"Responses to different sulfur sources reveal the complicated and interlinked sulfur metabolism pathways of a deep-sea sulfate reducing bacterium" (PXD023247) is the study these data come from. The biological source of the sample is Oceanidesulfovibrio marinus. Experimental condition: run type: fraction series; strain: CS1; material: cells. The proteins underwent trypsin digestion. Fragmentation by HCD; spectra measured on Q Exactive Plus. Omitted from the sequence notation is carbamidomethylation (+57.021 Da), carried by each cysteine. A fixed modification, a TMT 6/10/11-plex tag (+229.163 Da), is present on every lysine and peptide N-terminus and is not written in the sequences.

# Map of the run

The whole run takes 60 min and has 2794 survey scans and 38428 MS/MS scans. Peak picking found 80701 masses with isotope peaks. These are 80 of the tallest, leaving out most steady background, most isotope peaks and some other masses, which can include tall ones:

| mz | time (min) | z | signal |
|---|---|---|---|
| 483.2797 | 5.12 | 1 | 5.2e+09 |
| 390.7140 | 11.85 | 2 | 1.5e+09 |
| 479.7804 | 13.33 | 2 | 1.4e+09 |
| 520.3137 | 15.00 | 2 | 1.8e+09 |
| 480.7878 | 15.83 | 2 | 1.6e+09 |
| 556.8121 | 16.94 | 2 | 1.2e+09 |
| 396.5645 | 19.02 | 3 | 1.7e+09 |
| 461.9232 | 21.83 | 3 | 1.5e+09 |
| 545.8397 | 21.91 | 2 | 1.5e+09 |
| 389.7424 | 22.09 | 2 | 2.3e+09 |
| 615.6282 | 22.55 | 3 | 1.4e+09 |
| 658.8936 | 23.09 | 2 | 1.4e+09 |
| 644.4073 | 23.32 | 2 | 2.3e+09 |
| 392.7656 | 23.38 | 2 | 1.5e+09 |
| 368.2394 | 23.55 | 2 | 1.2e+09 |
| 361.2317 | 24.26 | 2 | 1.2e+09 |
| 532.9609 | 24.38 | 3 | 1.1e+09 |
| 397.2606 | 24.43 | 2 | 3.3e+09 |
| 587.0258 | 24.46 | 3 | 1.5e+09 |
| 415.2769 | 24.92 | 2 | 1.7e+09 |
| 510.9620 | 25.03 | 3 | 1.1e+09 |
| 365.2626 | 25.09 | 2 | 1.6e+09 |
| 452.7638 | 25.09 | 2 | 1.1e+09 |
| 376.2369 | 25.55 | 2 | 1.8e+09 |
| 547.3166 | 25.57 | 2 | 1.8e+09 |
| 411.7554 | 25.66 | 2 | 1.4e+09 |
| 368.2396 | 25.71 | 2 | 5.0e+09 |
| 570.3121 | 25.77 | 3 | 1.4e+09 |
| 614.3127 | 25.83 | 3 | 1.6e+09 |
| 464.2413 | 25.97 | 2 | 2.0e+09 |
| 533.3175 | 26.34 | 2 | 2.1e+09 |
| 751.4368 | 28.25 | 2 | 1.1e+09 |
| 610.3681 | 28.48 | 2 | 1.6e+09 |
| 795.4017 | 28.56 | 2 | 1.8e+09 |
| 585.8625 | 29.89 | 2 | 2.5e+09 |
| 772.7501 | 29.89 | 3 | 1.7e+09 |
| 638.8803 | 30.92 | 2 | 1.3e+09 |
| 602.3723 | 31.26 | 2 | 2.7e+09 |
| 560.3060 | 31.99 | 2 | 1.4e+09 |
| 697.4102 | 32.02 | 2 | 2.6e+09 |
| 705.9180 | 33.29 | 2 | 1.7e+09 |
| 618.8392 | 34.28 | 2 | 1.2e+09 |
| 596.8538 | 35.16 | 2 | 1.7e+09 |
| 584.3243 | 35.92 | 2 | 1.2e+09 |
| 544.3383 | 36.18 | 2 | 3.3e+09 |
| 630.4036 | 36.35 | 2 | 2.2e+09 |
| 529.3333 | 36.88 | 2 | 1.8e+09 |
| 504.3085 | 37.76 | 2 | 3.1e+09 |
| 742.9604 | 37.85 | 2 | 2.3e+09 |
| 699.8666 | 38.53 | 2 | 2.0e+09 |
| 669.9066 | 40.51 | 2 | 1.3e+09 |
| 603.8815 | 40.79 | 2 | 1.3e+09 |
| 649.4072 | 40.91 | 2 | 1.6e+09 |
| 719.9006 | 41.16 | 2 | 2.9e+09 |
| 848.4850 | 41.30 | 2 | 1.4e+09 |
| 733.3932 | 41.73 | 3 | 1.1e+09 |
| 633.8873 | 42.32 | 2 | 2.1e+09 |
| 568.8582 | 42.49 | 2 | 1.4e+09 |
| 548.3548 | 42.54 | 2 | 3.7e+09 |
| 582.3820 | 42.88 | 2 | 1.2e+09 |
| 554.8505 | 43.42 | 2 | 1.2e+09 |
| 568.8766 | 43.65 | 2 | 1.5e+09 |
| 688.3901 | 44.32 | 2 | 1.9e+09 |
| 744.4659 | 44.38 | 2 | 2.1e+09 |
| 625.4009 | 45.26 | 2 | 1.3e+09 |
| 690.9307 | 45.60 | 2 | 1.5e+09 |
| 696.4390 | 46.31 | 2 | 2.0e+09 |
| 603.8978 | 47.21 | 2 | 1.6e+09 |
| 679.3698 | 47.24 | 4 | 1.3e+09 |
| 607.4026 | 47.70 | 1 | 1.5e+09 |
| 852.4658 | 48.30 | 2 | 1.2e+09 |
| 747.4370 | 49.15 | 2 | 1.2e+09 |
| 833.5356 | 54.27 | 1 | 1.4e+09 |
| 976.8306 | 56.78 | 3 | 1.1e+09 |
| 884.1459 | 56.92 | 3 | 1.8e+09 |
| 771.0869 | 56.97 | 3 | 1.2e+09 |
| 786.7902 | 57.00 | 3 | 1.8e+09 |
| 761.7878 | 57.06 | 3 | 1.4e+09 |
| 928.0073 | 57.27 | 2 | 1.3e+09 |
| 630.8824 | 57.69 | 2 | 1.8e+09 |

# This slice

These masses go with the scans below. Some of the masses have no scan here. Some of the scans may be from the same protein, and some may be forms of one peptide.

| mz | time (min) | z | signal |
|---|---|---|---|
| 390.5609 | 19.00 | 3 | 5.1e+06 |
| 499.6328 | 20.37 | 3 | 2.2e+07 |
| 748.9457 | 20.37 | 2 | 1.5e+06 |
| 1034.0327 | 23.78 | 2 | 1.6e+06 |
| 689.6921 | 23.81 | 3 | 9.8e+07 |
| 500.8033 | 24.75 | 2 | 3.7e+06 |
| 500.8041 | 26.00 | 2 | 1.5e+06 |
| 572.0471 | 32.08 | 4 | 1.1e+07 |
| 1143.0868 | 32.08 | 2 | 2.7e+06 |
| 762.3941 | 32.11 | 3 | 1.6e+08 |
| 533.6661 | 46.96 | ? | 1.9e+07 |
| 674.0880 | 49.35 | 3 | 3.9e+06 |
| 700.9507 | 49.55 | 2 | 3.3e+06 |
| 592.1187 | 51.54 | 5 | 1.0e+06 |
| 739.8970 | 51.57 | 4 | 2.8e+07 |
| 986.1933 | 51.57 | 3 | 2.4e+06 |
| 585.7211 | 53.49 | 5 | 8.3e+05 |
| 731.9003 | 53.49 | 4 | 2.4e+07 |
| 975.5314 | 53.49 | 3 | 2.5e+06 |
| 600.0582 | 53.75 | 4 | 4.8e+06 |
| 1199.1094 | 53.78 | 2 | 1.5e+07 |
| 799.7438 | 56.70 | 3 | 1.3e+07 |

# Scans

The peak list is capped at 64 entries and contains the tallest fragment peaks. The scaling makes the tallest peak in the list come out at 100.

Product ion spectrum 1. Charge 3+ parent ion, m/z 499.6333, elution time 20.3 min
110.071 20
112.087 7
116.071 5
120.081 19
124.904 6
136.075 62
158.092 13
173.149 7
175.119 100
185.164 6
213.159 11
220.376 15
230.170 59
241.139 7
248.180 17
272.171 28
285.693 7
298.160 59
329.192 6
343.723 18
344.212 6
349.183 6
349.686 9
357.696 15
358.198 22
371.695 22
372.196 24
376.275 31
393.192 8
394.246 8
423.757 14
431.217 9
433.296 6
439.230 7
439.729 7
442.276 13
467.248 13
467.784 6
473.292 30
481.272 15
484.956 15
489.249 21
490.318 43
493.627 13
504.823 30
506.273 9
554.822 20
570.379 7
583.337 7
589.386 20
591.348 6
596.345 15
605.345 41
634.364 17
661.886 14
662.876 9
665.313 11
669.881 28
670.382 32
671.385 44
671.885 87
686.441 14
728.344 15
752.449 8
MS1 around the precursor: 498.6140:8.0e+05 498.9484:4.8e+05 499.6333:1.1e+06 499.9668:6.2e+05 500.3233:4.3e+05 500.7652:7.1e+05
Marked peaks: 175.12: y1 +R, 504.82: y6²⁺, 489.25: b3 +SGD, 423.76: b4²⁺ +K, 473.29: b5²⁺ +V, 554.82: b6²⁺ +Y, 605.35: b7²⁺ +T, 661.89: b8²⁺ +I, 158.09: y1-NH3, 596.35: b7-H2O²⁺, 493.63: precursor-H2O³⁺, 112.09: imm(R-NH3), 136.08: imm(Y), 230.17: cleaved tag
Candidate: SGDKVYTIR
Chance of being right: 0.99
Not ruled out: none
Source protein: Dissimilatory-type sulfite reductase subunit beta (dsrB, A0A6P1ZKV4)

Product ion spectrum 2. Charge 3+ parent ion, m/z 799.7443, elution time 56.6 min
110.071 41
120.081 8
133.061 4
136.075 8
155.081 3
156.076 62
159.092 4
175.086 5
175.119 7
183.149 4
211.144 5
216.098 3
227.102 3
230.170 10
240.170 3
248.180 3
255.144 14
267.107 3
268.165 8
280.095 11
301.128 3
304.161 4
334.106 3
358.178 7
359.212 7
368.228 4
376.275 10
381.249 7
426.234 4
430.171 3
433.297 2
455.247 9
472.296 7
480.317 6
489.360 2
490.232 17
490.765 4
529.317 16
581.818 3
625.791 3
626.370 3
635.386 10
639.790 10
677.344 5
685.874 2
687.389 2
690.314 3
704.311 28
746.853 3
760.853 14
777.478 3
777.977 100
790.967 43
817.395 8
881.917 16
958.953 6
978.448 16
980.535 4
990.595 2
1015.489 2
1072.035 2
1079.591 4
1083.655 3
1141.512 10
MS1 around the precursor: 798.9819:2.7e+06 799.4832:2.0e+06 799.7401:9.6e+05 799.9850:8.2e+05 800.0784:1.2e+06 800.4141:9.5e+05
Marked peaks: 156.08: y1 +H, 255.14: y2 +V, 368.23: y3 +L, 635.39: y6 +PGI, 990.60: y9 +ILE, 677.34: b4, 978.45: b6 +WD, 1141.51: b7 +Y, 639.79: b8²⁺ +H, 704.31: b9²⁺ +E, 760.85: b10²⁺ +I, 817.40: b11²⁺ +L, 881.92: b12²⁺ +E, 958.95: b14²⁺ +PG, 1015.49: b15²⁺ +I, 1072.04: b16²⁺ +L, 155.08: internal PG, 227.10: internal EP, 267.11: internal HE, 268.17: internal PGI, 301.13: internal YH, 381.25: internal PGIL, 430.17: internal YHE, 480.32: internal PGILV, 110.07: imm(H), 120.08: imm(F), 136.08: imm(Y), 159.09: imm(W), 230.17: cleaved tag
Candidate: NFGEWDYHEILEPGILVH
Chance of being right: 0.99
Not ruled out: none
Source protein: Dissimilatory-type sulfite reductase subunit beta (dsrB, A0A6P1ZKV4)

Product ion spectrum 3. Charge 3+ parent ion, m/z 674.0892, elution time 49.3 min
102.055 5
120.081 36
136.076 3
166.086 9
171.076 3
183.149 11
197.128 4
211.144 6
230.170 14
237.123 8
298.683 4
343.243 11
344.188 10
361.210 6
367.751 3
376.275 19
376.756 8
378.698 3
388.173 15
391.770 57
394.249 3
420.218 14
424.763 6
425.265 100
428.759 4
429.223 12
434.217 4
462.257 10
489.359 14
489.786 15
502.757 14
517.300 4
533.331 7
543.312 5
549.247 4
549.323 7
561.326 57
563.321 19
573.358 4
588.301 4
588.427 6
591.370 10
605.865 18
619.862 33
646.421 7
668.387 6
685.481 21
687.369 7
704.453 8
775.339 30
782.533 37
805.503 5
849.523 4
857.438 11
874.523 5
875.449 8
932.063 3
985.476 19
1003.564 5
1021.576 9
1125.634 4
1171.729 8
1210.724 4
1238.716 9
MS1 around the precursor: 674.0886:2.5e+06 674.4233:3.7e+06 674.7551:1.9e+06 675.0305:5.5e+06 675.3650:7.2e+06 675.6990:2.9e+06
Marked peaks: 376.28: y1 +K, 489.36: y2 +I, 588.43: y3 +V, 685.48: y4 +P, 343.24: y4²⁺, 782.53: y5 +P, 391.77: y5²⁺, 1171.73: y8 +EFL, 367.75: b2²⁺ +KF, 849.52: b3 +D, 425.27: b3²⁺, 489.79: b4²⁺ +E, 1125.63: b5 +F, 563.32: b5²⁺, 1238.72: b6 +L, 619.86: b6²⁺, 668.39: b7²⁺ +P, 1210.72: a6, 183.15: internal LP-CO, 197.13: internal PV, 211.14: internal LP, 102.06: imm(E), 120.08: imm(F), 230.17: cleaved tag
Candidate: KFDEFLPPVIK
Chance of being right: 0.99
Not ruled out: none
Source protein: Dissimilatory-type sulfite reductase subunit beta (dsrB, A0A6P1ZKV4)

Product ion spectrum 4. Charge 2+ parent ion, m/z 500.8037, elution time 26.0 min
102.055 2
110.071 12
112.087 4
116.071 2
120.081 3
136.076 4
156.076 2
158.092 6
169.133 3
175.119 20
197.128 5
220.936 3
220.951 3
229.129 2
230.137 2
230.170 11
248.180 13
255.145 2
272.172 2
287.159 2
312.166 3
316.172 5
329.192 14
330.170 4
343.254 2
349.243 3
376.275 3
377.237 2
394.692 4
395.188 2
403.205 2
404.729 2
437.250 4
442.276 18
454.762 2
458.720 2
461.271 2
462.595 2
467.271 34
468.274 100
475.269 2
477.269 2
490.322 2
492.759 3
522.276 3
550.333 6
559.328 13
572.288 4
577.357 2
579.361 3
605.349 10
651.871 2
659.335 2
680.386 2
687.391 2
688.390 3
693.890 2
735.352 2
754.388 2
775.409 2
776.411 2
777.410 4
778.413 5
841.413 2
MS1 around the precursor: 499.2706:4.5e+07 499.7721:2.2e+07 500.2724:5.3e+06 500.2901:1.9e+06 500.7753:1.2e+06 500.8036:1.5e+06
Marked peaks: 175.12: y1 +R, 272.17: y2 +P, 329.19: y3 +G, 442.28: y4 +I, 343.25: b1 +I, 559.33: b3 +TD, 158.09: y1-NH3, 255.15: y2-NH3, 312.17: y3-NH3, 112.09: imm(R-NH3), 230.17: cleaved tag
Candidate: ITDIGPR
Chance of being right: 0.98
Not ruled out: none
Source protein: Dissimilatory-type sulfite reductase subunit beta (dsrB, A0A6P1ZKV4)

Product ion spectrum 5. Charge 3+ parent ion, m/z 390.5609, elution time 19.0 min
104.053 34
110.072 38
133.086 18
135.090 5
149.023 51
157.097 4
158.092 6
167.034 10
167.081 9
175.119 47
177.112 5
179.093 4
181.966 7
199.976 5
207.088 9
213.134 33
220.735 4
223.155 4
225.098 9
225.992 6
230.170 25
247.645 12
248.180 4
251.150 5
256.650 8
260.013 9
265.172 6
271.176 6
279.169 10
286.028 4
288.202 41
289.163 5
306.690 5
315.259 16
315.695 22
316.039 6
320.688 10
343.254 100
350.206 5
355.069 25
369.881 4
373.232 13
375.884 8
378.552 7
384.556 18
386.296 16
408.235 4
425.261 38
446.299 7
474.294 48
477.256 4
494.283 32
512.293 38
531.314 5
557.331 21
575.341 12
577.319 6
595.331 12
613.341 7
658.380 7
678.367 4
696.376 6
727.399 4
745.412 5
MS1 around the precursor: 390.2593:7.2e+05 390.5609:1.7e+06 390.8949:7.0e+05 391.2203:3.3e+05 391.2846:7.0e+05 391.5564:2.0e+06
Marked peaks: 175.12: y1 +R, 288.20: y2 +I, 425.26: y3 +H, 213.13: y3²⁺, 494.28: y4 +S[-18.0106], 247.65: y4²⁺, 595.33: y5 +T, 696.38: y6 +T, 343.25: b1 +L, 474.29: b2 +M, 575.34: b3 +T, 745.41: b5 +TS[-18.0106], 158.09: y1-NH3, 271.18: y2-NH3, 408.24: y3-NH3, 477.26: y4-NH3, 577.32: y5-H2O, 289.16: y5-H2O²⁺, 678.37: y6-H2O, 557.33: b3-H2O, 658.38: b4-H2O, 727.40: b5-H2O, 315.26: a1, 446.30: a2, 384.56: precursor-H2O³⁺, 179.09: internal S[-18.0106]H-CO, 207.09: internal S[-18.0106]H, 223.16: internal HI-CO, 251.15: internal HI, 104.05: imm(M), 110.07: imm(H), 230.17: cleaved tag
Candidate: LMTTS[-18.0106]HIR
Chance of being right: 0.55
Not ruled out: LMTT[-18.0106]SHIR (0.20); LMT[-18.0106]TSHIR (0.15)
These differ only in where the modification sits.
Source protein: Dissimilatory-type sulfite reductase subunit beta (dsrB, A0A6P1ZKV4)

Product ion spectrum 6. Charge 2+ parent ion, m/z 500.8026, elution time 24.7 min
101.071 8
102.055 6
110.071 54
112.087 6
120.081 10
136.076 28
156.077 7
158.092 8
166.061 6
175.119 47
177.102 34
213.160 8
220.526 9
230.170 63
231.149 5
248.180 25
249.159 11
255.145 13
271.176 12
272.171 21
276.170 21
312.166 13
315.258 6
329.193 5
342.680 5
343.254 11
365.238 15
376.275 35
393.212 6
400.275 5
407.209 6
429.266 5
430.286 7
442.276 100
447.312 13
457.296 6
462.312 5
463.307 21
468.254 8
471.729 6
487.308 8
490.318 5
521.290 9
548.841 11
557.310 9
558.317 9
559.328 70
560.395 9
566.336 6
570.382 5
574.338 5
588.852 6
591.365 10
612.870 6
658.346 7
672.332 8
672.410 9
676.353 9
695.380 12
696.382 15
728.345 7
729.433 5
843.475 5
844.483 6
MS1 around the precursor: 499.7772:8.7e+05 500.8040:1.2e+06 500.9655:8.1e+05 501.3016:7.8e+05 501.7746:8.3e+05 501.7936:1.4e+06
Same precursor as scan 4. Shared peaks include scan 4's b1, b3, y1, y2, y3 and y4.
Marked peaks: 175.12: y1 +R, 272.17: y2 +P, 329.19: y3 +G, 442.28: y4 +I, 658.35: y6 +TD, 343.25: b1 +I, 559.33: b3 +TD, 672.41: b4 +I, 729.43: b5 +G, 158.09: y1-NH3, 255.15: y2-NH3, 312.17: y3-NH3, 315.26: a1, 112.09: imm(R-NH3), 230.17: cleaved tag
Candidate: ITDIGPR
Chance of being right: 0.99
Not ruled out: none
Source protein: Dissimilatory-type sulfite reductase subunit beta (dsrB, A0A6P1ZKV4)

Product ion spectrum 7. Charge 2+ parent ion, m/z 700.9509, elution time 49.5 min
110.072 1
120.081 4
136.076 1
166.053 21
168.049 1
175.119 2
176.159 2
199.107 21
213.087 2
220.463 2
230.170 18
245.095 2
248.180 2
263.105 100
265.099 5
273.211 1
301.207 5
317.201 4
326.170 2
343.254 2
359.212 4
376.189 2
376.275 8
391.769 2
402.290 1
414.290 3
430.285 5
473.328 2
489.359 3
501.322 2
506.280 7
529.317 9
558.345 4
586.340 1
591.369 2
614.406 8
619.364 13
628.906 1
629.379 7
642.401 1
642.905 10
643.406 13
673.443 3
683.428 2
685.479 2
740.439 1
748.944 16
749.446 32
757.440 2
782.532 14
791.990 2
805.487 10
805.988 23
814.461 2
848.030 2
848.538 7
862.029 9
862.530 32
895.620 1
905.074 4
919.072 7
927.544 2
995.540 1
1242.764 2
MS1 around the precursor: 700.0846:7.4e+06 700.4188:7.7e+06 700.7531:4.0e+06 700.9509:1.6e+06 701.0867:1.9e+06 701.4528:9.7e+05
Relative to scan 3, this peptide measures about 619.36 Da lighter. Shared peaks include scan 3's y1, y2, y4, y5 and y5²⁺. Moved by the same mass: that scan's b5 to 506.28 (b2 here), b6 to 619.36 (b3 here).
Marked peaks: 376.28: y1 +K, 489.36: y2 +I, 685.48: y4 +PV, 782.53: y5 +P, 391.77: y5²⁺, 895.62: y6 +L, 359.21: b1 +E, 506.28: b2 +F, 619.36: b3 +L, 591.37: a3, 120.08: imm(F), 230.17: cleaved tag
Candidate: EFLPPVIK
Chance of being right: 0.80
Not ruled out: none
Source protein: Dissimilatory-type sulfite reductase subunit beta (dsrB, A0A6P1ZKV4), if the peptide is right

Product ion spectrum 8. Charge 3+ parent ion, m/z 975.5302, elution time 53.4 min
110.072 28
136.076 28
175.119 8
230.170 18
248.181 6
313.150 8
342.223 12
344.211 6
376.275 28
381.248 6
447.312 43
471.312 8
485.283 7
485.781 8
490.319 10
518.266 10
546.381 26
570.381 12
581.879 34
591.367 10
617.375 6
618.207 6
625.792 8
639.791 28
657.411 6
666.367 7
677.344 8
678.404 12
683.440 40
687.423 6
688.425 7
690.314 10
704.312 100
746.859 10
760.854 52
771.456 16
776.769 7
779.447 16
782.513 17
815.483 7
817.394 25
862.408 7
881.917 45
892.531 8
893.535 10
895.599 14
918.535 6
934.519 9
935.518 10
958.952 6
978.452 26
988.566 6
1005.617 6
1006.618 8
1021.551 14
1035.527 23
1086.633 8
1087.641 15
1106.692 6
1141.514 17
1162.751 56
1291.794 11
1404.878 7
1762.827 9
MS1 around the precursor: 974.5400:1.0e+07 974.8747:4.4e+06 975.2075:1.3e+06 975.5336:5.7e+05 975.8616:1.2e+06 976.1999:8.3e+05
Compared with scan 2, this peptide measures about 527.36 Da heavier. The peaks in common include scan 2's b6, b7, b8²⁺, b9²⁺, b10²⁺, b11²⁺, b12²⁺ and b14²⁺. Shifted by that mass: scan 2's y1 to 683.44 (y4 here), y2 to 782.51 (y5 here), y3 to 895.60 (y6 here), y6 to 1162.75 (y9 here).
Marked peaks: 376.28: y1 +K, 447.31: y2 +A, 546.38: y3 +V, 683.44: y4 +H, 342.22: y4²⁺, 782.51: y5 +V, 895.60: y6 +L, 1162.75: y9 +PGI, 581.88: y9²⁺, 1291.79: y10 +E, 1404.88: y11 +L, 892.53: y14²⁺ +HEI, 344.21: b1 +N, 677.34: b4 +FGE, 978.45: b6 +WD, 1141.51: b7 +Y, 639.79: b8²⁺ +H, 704.31: b9²⁺ +E, 760.85: b10²⁺ +I, 817.39: b11²⁺ +L, 1762.83: b12 +E, 881.92: b12²⁺, 958.95: b14²⁺ +PG, 381.25: internal PGIL, 617.38: internal PGILVH, 110.07: imm(H), 136.08: imm(Y), 230.17: cleaved tag
Candidate: NFGEWDYHEILEPGILVHVAK
Chance of being right: 0.99
Not ruled out: none
Source protein: Dissimilatory-type sulfite reductase subunit beta (dsrB, A0A6P1ZKV4)

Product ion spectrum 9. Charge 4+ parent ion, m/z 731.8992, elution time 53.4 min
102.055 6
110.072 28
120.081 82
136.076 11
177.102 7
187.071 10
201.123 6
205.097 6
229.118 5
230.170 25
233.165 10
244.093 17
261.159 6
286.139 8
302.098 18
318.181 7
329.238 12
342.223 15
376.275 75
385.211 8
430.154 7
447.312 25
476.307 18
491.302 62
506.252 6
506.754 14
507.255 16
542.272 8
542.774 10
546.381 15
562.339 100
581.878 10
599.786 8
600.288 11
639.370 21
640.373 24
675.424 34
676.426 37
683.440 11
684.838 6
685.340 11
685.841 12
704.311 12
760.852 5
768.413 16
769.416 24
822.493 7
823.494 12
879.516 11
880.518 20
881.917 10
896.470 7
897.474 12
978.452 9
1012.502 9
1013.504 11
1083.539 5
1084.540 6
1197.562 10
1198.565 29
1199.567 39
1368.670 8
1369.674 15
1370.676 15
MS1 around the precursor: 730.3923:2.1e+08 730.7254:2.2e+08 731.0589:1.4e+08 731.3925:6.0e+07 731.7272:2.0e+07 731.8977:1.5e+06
The same neutral mass as scan 8, at another charge and at about the same time. Recurring here: that scan's b10²⁺, b12²⁺, y1, y2, y3, y4, y4²⁺ and y9²⁺.
Marked peaks: 376.28: y1 +K, 447.31: y2 +A, 546.38: y3 +V, 683.44: y4 +H, 342.22: y4²⁺, 581.88: y9²⁺, 978.45: b6, 704.31: b9²⁺ +YHE, 760.85: b10²⁺ +I, 881.92: b12²⁺ +LE, 102.06: imm(E), 110.07: imm(H), 120.08: imm(F), 136.08: imm(Y), 230.17: cleaved tag
Candidate: NFGEWDYHEILEPGILVHVAK
Chance of being right: 0.90
Not ruled out: none
Source protein: Dissimilatory-type sulfite reductase subunit beta (dsrB, A0A6P1ZKV4)
Apparently also in the isolation window: VFYEQDADLGFLADK, 3+, precursor 730.39. Ions: 476.31: b2, 491.30: y2, 562.34: y3, 639.37: b3, 675.42: y4, 768.41: b4, 822.49: y5, 879.52: y6, 896.47: b5, 1197.56: b8

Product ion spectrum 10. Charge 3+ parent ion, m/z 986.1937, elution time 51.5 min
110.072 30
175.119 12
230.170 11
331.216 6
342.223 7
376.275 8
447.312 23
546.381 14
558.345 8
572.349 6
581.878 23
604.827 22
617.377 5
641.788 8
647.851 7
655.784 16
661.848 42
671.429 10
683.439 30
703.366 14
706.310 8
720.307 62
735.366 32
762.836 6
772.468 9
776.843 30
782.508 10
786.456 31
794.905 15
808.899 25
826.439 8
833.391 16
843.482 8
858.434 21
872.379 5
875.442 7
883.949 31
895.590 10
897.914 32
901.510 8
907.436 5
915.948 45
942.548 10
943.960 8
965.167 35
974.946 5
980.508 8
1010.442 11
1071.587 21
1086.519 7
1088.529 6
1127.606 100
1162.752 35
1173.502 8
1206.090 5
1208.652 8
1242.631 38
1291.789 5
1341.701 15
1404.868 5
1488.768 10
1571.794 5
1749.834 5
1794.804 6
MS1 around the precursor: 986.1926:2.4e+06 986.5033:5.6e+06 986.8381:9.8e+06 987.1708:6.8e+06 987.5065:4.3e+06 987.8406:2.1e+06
Compared with scan 8, this peptide measures about 31.99 Da heavier. Shared peaks include scan 8's y4, y4²⁺, y5, y6, y9, y9²⁺, y10 and y11. Moved by the same mass, divided by the ion's charge: that scan's b6 to 1010.44, b7 to 1173.50, b8²⁺ to 655.78, b9²⁺ to 720.31, b10²⁺ to 776.84.
Marked peaks: 376.28: y1 +K, 447.31: y2 +A, 546.38: y3 +V, 683.44: y4 +H, 342.22: y4²⁺, 782.51: y5 +V, 895.59: y6 +L, 1162.75: y9 +PGI, 581.88: y9²⁺, 1291.79: y10 +E, 1404.87: y11 +L, 1010.44: b6, 1173.50: b7 +Y, 655.78: b8²⁺ +H, 720.31: b9²⁺ +E, 776.84: b10²⁺ +I, 833.39: b11²⁺ +L, 1794.80: b12 +E, 897.91: b12²⁺, 974.95: b14²⁺ +PG, 1206.09: b18²⁺, 980.51: precursor-NH3³⁺, 617.38: internal PGILVH, 110.07: imm(H), 230.17: cleaved tag
Candidate: NFGEW[+31.9898]DYHEILEPGILVHVAK
Chance of being right: 0.80
Not ruled out: none
Source protein: Dissimilatory-type sulfite reductase subunit beta (dsrB, A0A6P1ZKV4), if the peptide is right

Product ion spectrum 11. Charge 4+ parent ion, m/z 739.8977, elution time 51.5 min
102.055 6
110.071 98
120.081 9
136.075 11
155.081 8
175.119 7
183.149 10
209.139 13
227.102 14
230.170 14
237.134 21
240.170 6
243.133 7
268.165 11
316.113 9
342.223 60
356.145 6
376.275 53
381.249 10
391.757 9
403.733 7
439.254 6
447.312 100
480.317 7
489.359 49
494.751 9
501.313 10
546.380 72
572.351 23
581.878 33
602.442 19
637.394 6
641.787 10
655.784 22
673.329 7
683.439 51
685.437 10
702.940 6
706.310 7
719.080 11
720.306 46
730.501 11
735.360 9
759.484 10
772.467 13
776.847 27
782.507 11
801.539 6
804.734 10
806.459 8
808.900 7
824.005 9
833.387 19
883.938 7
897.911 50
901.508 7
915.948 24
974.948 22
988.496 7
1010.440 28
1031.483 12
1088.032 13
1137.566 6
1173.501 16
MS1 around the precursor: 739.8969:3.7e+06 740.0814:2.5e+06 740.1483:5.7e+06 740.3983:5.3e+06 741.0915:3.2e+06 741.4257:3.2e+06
Relative to scan 8, the neutral mass is about 31.99 Da heavier. Recurring here: that scan's y1, y2, y3, y4, y4²⁺, y5 and y9²⁺. Moved by the same mass, divided by the ion's charge: scan 8's b6 to 1010.44, b7 to 1173.50, b8²⁺ to 655.78, b9²⁺ to 720.31, b10²⁺ to 776.85.
Marked peaks: 376.28: y1 +K, 447.31: y2 +A, 546.38: y3 +V, 683.44: y4 +H, 342.22: y4²⁺, 782.51: y5 +V, 391.76: y5²⁺, 581.88: y9²⁺, 702.94: y11²⁺ +LE, 759.48: y12²⁺ +I, 824.01: y13²⁺ +E, 1010.44: b6, 1173.50: b7 +Y, 655.78: b8²⁺ +H, 720.31: b9²⁺ +E, 776.85: b10²⁺ +I, 833.39: b11²⁺ +L, 897.91: b12²⁺ +E, 974.95: b14²⁺ +PG, 1031.48: b15²⁺ +I, 1088.03: b16²⁺ +L, 1137.57: b17²⁺ +V, 637.39: y10-H2O²⁺, 155.08: internal PG, 209.14: internal VH-CO, 227.10: internal EP, 237.13: internal VH, 243.13: internal EI, 268.17: internal PGI, 381.25: internal PGIL, 480.32: internal PGILV, 102.06: imm(E), 110.07: imm(H), 120.08: imm(F), 136.08: imm(Y), 230.17: cleaved tag
Candidate: NFGEW[+31.9898]DYHEILEPGILVHVAK
Chance of being right: 0.80
Not ruled out: none
Source protein: Dissimilatory-type sulfite reductase subunit beta (dsrB, A0A6P1ZKV4), if the peptide is right

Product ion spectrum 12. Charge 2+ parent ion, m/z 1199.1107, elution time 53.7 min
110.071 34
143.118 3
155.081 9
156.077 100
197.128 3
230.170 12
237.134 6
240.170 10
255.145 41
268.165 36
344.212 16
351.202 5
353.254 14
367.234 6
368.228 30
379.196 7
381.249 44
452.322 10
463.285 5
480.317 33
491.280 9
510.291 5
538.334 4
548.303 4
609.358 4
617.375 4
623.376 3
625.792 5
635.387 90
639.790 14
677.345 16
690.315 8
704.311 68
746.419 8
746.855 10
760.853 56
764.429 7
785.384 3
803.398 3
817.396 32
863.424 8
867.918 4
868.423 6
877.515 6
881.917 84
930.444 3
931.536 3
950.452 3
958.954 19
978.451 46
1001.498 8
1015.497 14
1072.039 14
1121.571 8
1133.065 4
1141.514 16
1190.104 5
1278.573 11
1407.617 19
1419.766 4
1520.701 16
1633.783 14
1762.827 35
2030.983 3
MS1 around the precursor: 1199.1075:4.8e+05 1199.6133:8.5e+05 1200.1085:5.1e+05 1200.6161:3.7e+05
The same neutral mass as scan 2, at another charge, but 3 min earlier. The peaks in common include that scan's b12²⁺, b14²⁺, b15²⁺, b16²⁺, y1, y2, y3 and y6.
Marked peaks: 156.08: y1 +H, 255.15: y2 +V, 368.23: y3 +L, 538.33: y5 +GI, 635.39: y6 +P, 764.43: y7 +E, 877.52: y8 +L, 1419.77: y12, 344.21: b1 +N, 491.28: b2 +F, 548.30: b3 +G, 677.35: b4 +E, 863.42: b5 +W, 978.45: b6 +D, 1141.51: b7 +Y, 1278.57: b8 +H, 1407.62: b9 +E, 704.31: b9²⁺, 1520.70: b10 +I, 760.85: b10²⁺, 1633.78: b11 +L, 817.40: b11²⁺, 1762.83: b12 +E, 881.92: b12²⁺, 930.44: b13²⁺ +P, 958.95: b14²⁺ +G, 1015.50: b15²⁺ +I, 1072.04: b16²⁺ +L, 1121.57: b17²⁺ +V, 237.13: y2-H2O, 746.42: y7-H2O, 463.29: a2, 950.45: a6, 1190.10: precursor-H2O²⁺, 155.08: internal PG, 268.17: internal PGI, 381.25: internal PGIL, 480.32: internal PGILV, 110.07: imm(H), 230.17: cleaved tag
Candidate: NFGEWDYHEILEPGILVH
Chance of being right: 0.99
Not ruled out: none
Source protein: Dissimilatory-type sulfite reductase subunit beta (dsrB, A0A6P1ZKV4)

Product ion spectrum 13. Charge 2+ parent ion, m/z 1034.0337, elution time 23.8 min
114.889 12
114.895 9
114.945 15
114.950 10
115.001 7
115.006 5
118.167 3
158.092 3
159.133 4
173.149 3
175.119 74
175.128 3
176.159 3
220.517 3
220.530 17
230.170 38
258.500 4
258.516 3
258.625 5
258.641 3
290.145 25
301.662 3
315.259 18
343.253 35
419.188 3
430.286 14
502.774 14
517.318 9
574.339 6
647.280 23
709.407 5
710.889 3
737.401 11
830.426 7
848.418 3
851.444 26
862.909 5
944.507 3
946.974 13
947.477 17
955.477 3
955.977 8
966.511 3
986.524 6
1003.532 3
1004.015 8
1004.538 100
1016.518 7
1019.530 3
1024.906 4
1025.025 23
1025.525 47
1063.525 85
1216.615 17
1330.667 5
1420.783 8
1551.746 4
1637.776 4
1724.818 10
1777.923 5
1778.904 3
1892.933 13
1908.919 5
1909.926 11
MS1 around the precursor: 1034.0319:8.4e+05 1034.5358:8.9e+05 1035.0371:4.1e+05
Marked peaks: 175.12: y1 +R, 290.15: y2 +D, 419.19: y3 +E, 647.28: y5 +PM, 1004.54: y6 +K, 1216.62: y8 +PD, 1330.67: y9 +N, 1637.78: y12 +SGY, 1724.82: y13 +S, 862.91: y13²⁺, 343.25: b1 +I, 430.29: b2 +S, 517.32: b3 +S, 574.34: b4 +G, 737.40: b5 +Y, 851.44: b6 +N, 1063.53: b8 +PD, 1420.78: b9 +K, 710.89: b9²⁺, 1777.92: b12 +PME, 1892.93: b13 +D, 946.97: b13²⁺, 158.09: y1-NH3, 986.52: y6-H2O, 315.26: a1, 709.41: a5, 1025.03: precursor-H2O²⁺, 1025.53: precursor-NH3²⁺, 230.17: cleaved tag, 947.48: b13²⁺ iso1
Candidate: ISSGYNPDKPMEDR
Chance of being right: 0.99
Not ruled out: none
Source protein: Dissimilatory-type sulfite reductase subunit beta (dsrB, A0A6P1ZKV4)

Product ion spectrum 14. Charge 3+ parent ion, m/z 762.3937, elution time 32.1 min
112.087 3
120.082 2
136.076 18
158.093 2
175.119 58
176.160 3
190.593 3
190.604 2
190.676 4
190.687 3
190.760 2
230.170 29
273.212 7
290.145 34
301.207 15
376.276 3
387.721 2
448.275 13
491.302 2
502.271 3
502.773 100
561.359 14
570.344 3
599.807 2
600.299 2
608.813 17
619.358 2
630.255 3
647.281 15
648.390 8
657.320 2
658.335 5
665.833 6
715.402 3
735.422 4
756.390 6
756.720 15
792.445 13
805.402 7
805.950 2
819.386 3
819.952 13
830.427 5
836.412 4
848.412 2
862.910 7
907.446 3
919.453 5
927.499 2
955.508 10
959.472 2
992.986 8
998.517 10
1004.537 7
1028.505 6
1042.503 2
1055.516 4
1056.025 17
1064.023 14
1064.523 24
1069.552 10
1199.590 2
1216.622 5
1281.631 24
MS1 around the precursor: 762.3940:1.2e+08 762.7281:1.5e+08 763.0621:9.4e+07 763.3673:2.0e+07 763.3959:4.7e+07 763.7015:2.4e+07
Against scan 13, the neutral mass is about 218.11 Da heavier. The peaks in common include scan 13's y1, y2, y5, y6, y8 and y13²⁺. Shifted by that mass: that scan's b1 to 561.36 (b3 here), b2 to 648.39 (b4 here), b3 to 735.42 (b5 here), b4 to 792.45 (b6 here), b5 to 955.51 (b7 here).
Marked peaks: 175.12: y1 +R, 290.15: y2 +D, 647.28: y5 +PME, 1004.54: y6 +K, 502.77: y6²⁺, 1216.62: y8 +PD, 608.81: y8²⁺, 665.83: y9²⁺ +N, 819.39: y12²⁺ +SGY, 862.91: y13²⁺ +S, 919.45: y14²⁺ +I, 992.99: y15²⁺ +F, 301.21: b1 +A, 448.28: b2 +F, 561.36: b3 +I, 648.39: b4 +S, 735.42: b5 +S, 792.45: b6 +G, 955.51: b7 +Y, 1069.55: b8 +N, 1281.63: b10 +PD, 819.95: b11²⁺ +K, 998.52: b14²⁺ +PME, 1056.03: b15²⁺ +D, 158.09: y1-NH3, 630.26: y5-NH3, 1199.59: y8-NH3, 599.81: y8-H2O²⁺, 600.30: y8-NH3²⁺, 657.32: y9-NH3²⁺, 273.21: a1, 756.39: precursor-H2O³⁺, 756.72: precursor-NH3³⁺, 570.34: internal PDK, 715.40: internal KPME, 112.09: imm(R-NH3), 120.08: imm(F), 136.08: imm(Y), 230.17: cleaved tag
Candidate: AFISSGYNPDKPMEDR
Chance of being right: 0.99
Not ruled out: none
Source protein: Dissimilatory-type sulfite reductase subunit beta (dsrB, A0A6P1ZKV4)
Apparently also in the isolation window: ANQDFPGVCYAGCQDK, 3+, precursor 763.37. Ions: 376.28: y1, 491.30: y2, 619.36: y3, 658.34: b4, 805.40: b5, 836.41: y5, 907.45: y6, 959.47: b7

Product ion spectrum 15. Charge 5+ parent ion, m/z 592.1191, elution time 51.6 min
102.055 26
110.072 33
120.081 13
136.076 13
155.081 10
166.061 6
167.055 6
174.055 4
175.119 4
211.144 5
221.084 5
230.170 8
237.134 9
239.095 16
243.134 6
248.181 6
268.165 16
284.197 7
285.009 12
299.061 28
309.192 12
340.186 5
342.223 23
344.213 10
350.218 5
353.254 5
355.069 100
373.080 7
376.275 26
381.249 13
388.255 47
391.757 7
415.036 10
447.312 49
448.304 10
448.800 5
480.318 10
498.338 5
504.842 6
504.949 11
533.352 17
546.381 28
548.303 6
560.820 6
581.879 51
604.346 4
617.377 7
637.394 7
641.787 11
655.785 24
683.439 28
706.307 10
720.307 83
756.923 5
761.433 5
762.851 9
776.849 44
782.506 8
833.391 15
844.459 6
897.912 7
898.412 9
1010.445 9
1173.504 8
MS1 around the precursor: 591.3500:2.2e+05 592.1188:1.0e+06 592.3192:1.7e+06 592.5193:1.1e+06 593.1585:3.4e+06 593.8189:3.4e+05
Compared with scan 8, the neutral mass is about 31.99 Da heavier. Shared peaks include that scan's b1, y1, y2, y3, y4, y4²⁺, y5 and y9²⁺. Shifted by that mass, divided by the ion's charge: that scan's b6 to 1010.45, b7 to 1173.50, b8²⁺ to 655.79, b9²⁺ to 720.31, b10²⁺ to 776.85.
Marked peaks: 376.28: y1 +K, 447.31: y2 +A, 546.38: y3 +V, 683.44: y4 +H, 342.22: y4²⁺, 782.51: y5 +V, 391.76: y5²⁺, 448.30: y6²⁺ +L, 504.84: y7²⁺ +I, 533.35: y8²⁺ +G, 581.88: y9²⁺ +P, 388.26: y9³⁺, 344.21: b1 +N, 548.30: b3 +FG, 1010.45: b6 +EW[+31.9898]D, 1173.50: b7 +Y, 655.79: b8²⁺ +H, 720.31: b9²⁺ +E, 776.85: b10²⁺ +I, 833.39: b11²⁺ +L, 897.91: b12²⁺ +E, 637.39: y10-H2O²⁺, 155.08: internal PG, 237.13: internal VH, 243.13: internal EI, 268.17: internal PGI, 284.20: internal GIL, 340.19: internal LEP, 350.22: internal LVH, 381.25: internal PGIL, 480.32: internal PGILV, 617.38: internal PGILVH, 102.06: imm(E), 110.07: imm(H), 120.08: imm(F), 136.08: imm(Y), 230.17: cleaved tag, 898.41: b12²⁺ iso1
Candidate: NFGEW[+31.9898]DYHEILEPGILVHVAK
Chance of being right: 0.85
Not ruled out: none
Source protein: Dissimilatory-type sulfite reductase subunit beta (dsrB, A0A6P1ZKV4)

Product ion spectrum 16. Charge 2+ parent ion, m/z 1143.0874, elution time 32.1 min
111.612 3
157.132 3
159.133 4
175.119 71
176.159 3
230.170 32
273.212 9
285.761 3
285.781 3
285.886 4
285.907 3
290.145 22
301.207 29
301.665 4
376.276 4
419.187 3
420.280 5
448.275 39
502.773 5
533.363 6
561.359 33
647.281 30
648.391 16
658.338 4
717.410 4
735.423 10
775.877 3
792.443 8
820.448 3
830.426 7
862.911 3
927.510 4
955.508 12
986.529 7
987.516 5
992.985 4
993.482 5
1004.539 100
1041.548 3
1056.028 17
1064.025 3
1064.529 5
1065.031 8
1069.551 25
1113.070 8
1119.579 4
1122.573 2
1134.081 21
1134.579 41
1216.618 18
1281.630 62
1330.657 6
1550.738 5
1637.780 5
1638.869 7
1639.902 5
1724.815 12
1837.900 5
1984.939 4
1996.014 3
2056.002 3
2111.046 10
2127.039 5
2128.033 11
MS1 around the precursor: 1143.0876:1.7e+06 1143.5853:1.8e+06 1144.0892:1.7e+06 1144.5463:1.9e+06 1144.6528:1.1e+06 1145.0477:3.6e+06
The same neutral mass as scan 14, at another charge and at about the same time. Shared peaks include that scan's b15²⁺, y1, y2, y5, y6, y8, y13²⁺ and y15²⁺.
Marked peaks: 175.12: y1 +R, 290.15: y2 +D, 419.19: y3 +E, 647.28: y5 +PM, 1004.54: y6 +K, 1216.62: y8 +PD, 1330.66: y9 +N, 1550.74: y11 +GY, 775.88: y11²⁺, 1637.78: y12 +S, 1724.82: y13 +S, 862.91: y13²⁺, 1837.90: y14 +I, 992.99: y15²⁺ +F, 301.21: b1 +A, 448.28: b2 +F, 561.36: b3 +I, 648.39: b4 +S, 735.42: b5 +S, 792.44: b6 +G, 955.51: b7 +Y, 1069.55: b8 +N, 1281.63: b10 +PD, 1996.01: b14, 2111.05: b15 +D, 1056.03: b15²⁺, 986.53: y6-H2O, 987.52: y6-NH3, 717.41: b5-H2O, 273.21: a1, 420.28: a2, 533.36: a3, 927.51: a7, 1134.08: precursor-H2O²⁺, 1134.58: precursor-NH3²⁺, 230.17: cleaved tag, 993.48: y15²⁺ iso1
Candidate: AFISSGYNPDKPMEDR
Chance of being right: 0.99
Not ruled out: none
Source protein: Dissimilatory-type sulfite reductase subunit beta (dsrB, A0A6P1ZKV4)

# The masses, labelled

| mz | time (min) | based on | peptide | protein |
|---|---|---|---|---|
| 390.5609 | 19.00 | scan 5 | LMTTS[-18.0106]HIR (site uncertain) | dsrB |
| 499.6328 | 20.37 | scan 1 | SGDKVYTIR | dsrB |
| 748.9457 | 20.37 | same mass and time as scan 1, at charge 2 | SGDKVYTIR | dsrB |
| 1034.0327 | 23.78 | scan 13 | ISSGYNPDKPMEDR | dsrB |
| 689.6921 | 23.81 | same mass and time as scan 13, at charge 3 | ISSGYNPDKPMEDR | dsrB |
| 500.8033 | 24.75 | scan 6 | ITDIGPR | dsrB |
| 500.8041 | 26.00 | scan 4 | ITDIGPR | dsrB |
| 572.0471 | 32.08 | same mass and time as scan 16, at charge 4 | AFISSGYNPDKPMEDR | dsrB |
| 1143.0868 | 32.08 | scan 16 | AFISSGYNPDKPMEDR | dsrB |
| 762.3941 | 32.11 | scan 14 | AFISSGYNPDKPMEDR | dsrB |
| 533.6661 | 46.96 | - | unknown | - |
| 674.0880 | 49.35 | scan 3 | KFDEFLPPVIK | dsrB |
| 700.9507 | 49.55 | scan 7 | EFLPPVIK (uncertain) | dsrB, if the peptide is right |
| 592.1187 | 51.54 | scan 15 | NFGEW[+31.9898]DYHEILEPGILVHVAK | dsrB |
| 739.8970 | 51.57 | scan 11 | NFGEW[+31.9898]DYHEILEPGILVHVAK (uncertain) | dsrB, if the peptide is right |
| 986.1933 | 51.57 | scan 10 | NFGEW[+31.9898]DYHEILEPGILVHVAK (uncertain) | dsrB, if the peptide is right |
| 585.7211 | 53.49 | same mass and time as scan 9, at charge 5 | NFGEWDYHEILEPGILVHVAK | dsrB |
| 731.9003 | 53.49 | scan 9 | NFGEWDYHEILEPGILVHVAK | dsrB |
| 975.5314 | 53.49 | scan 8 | NFGEWDYHEILEPGILVHVAK | dsrB |
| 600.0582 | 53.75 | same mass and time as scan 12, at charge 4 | NFGEWDYHEILEPGILVH | dsrB |
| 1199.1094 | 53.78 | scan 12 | NFGEWDYHEILEPGILVH | dsrB |
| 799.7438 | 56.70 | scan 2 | NFGEWDYHEILEPGILVH | dsrB |

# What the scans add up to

- Scans 1, 2, 3, 4, 5, 6, 8, 9, 12, 13, 14, 15 and 16: 8 peptides of Dissimilatory-type sulfite reductase subunit beta (dsrB, A0A6P1ZKV4). These scans cover residues 2-35, 37-66 and 72-79 of its 386 residues. Scans 7, 10 and 11 may belong here too.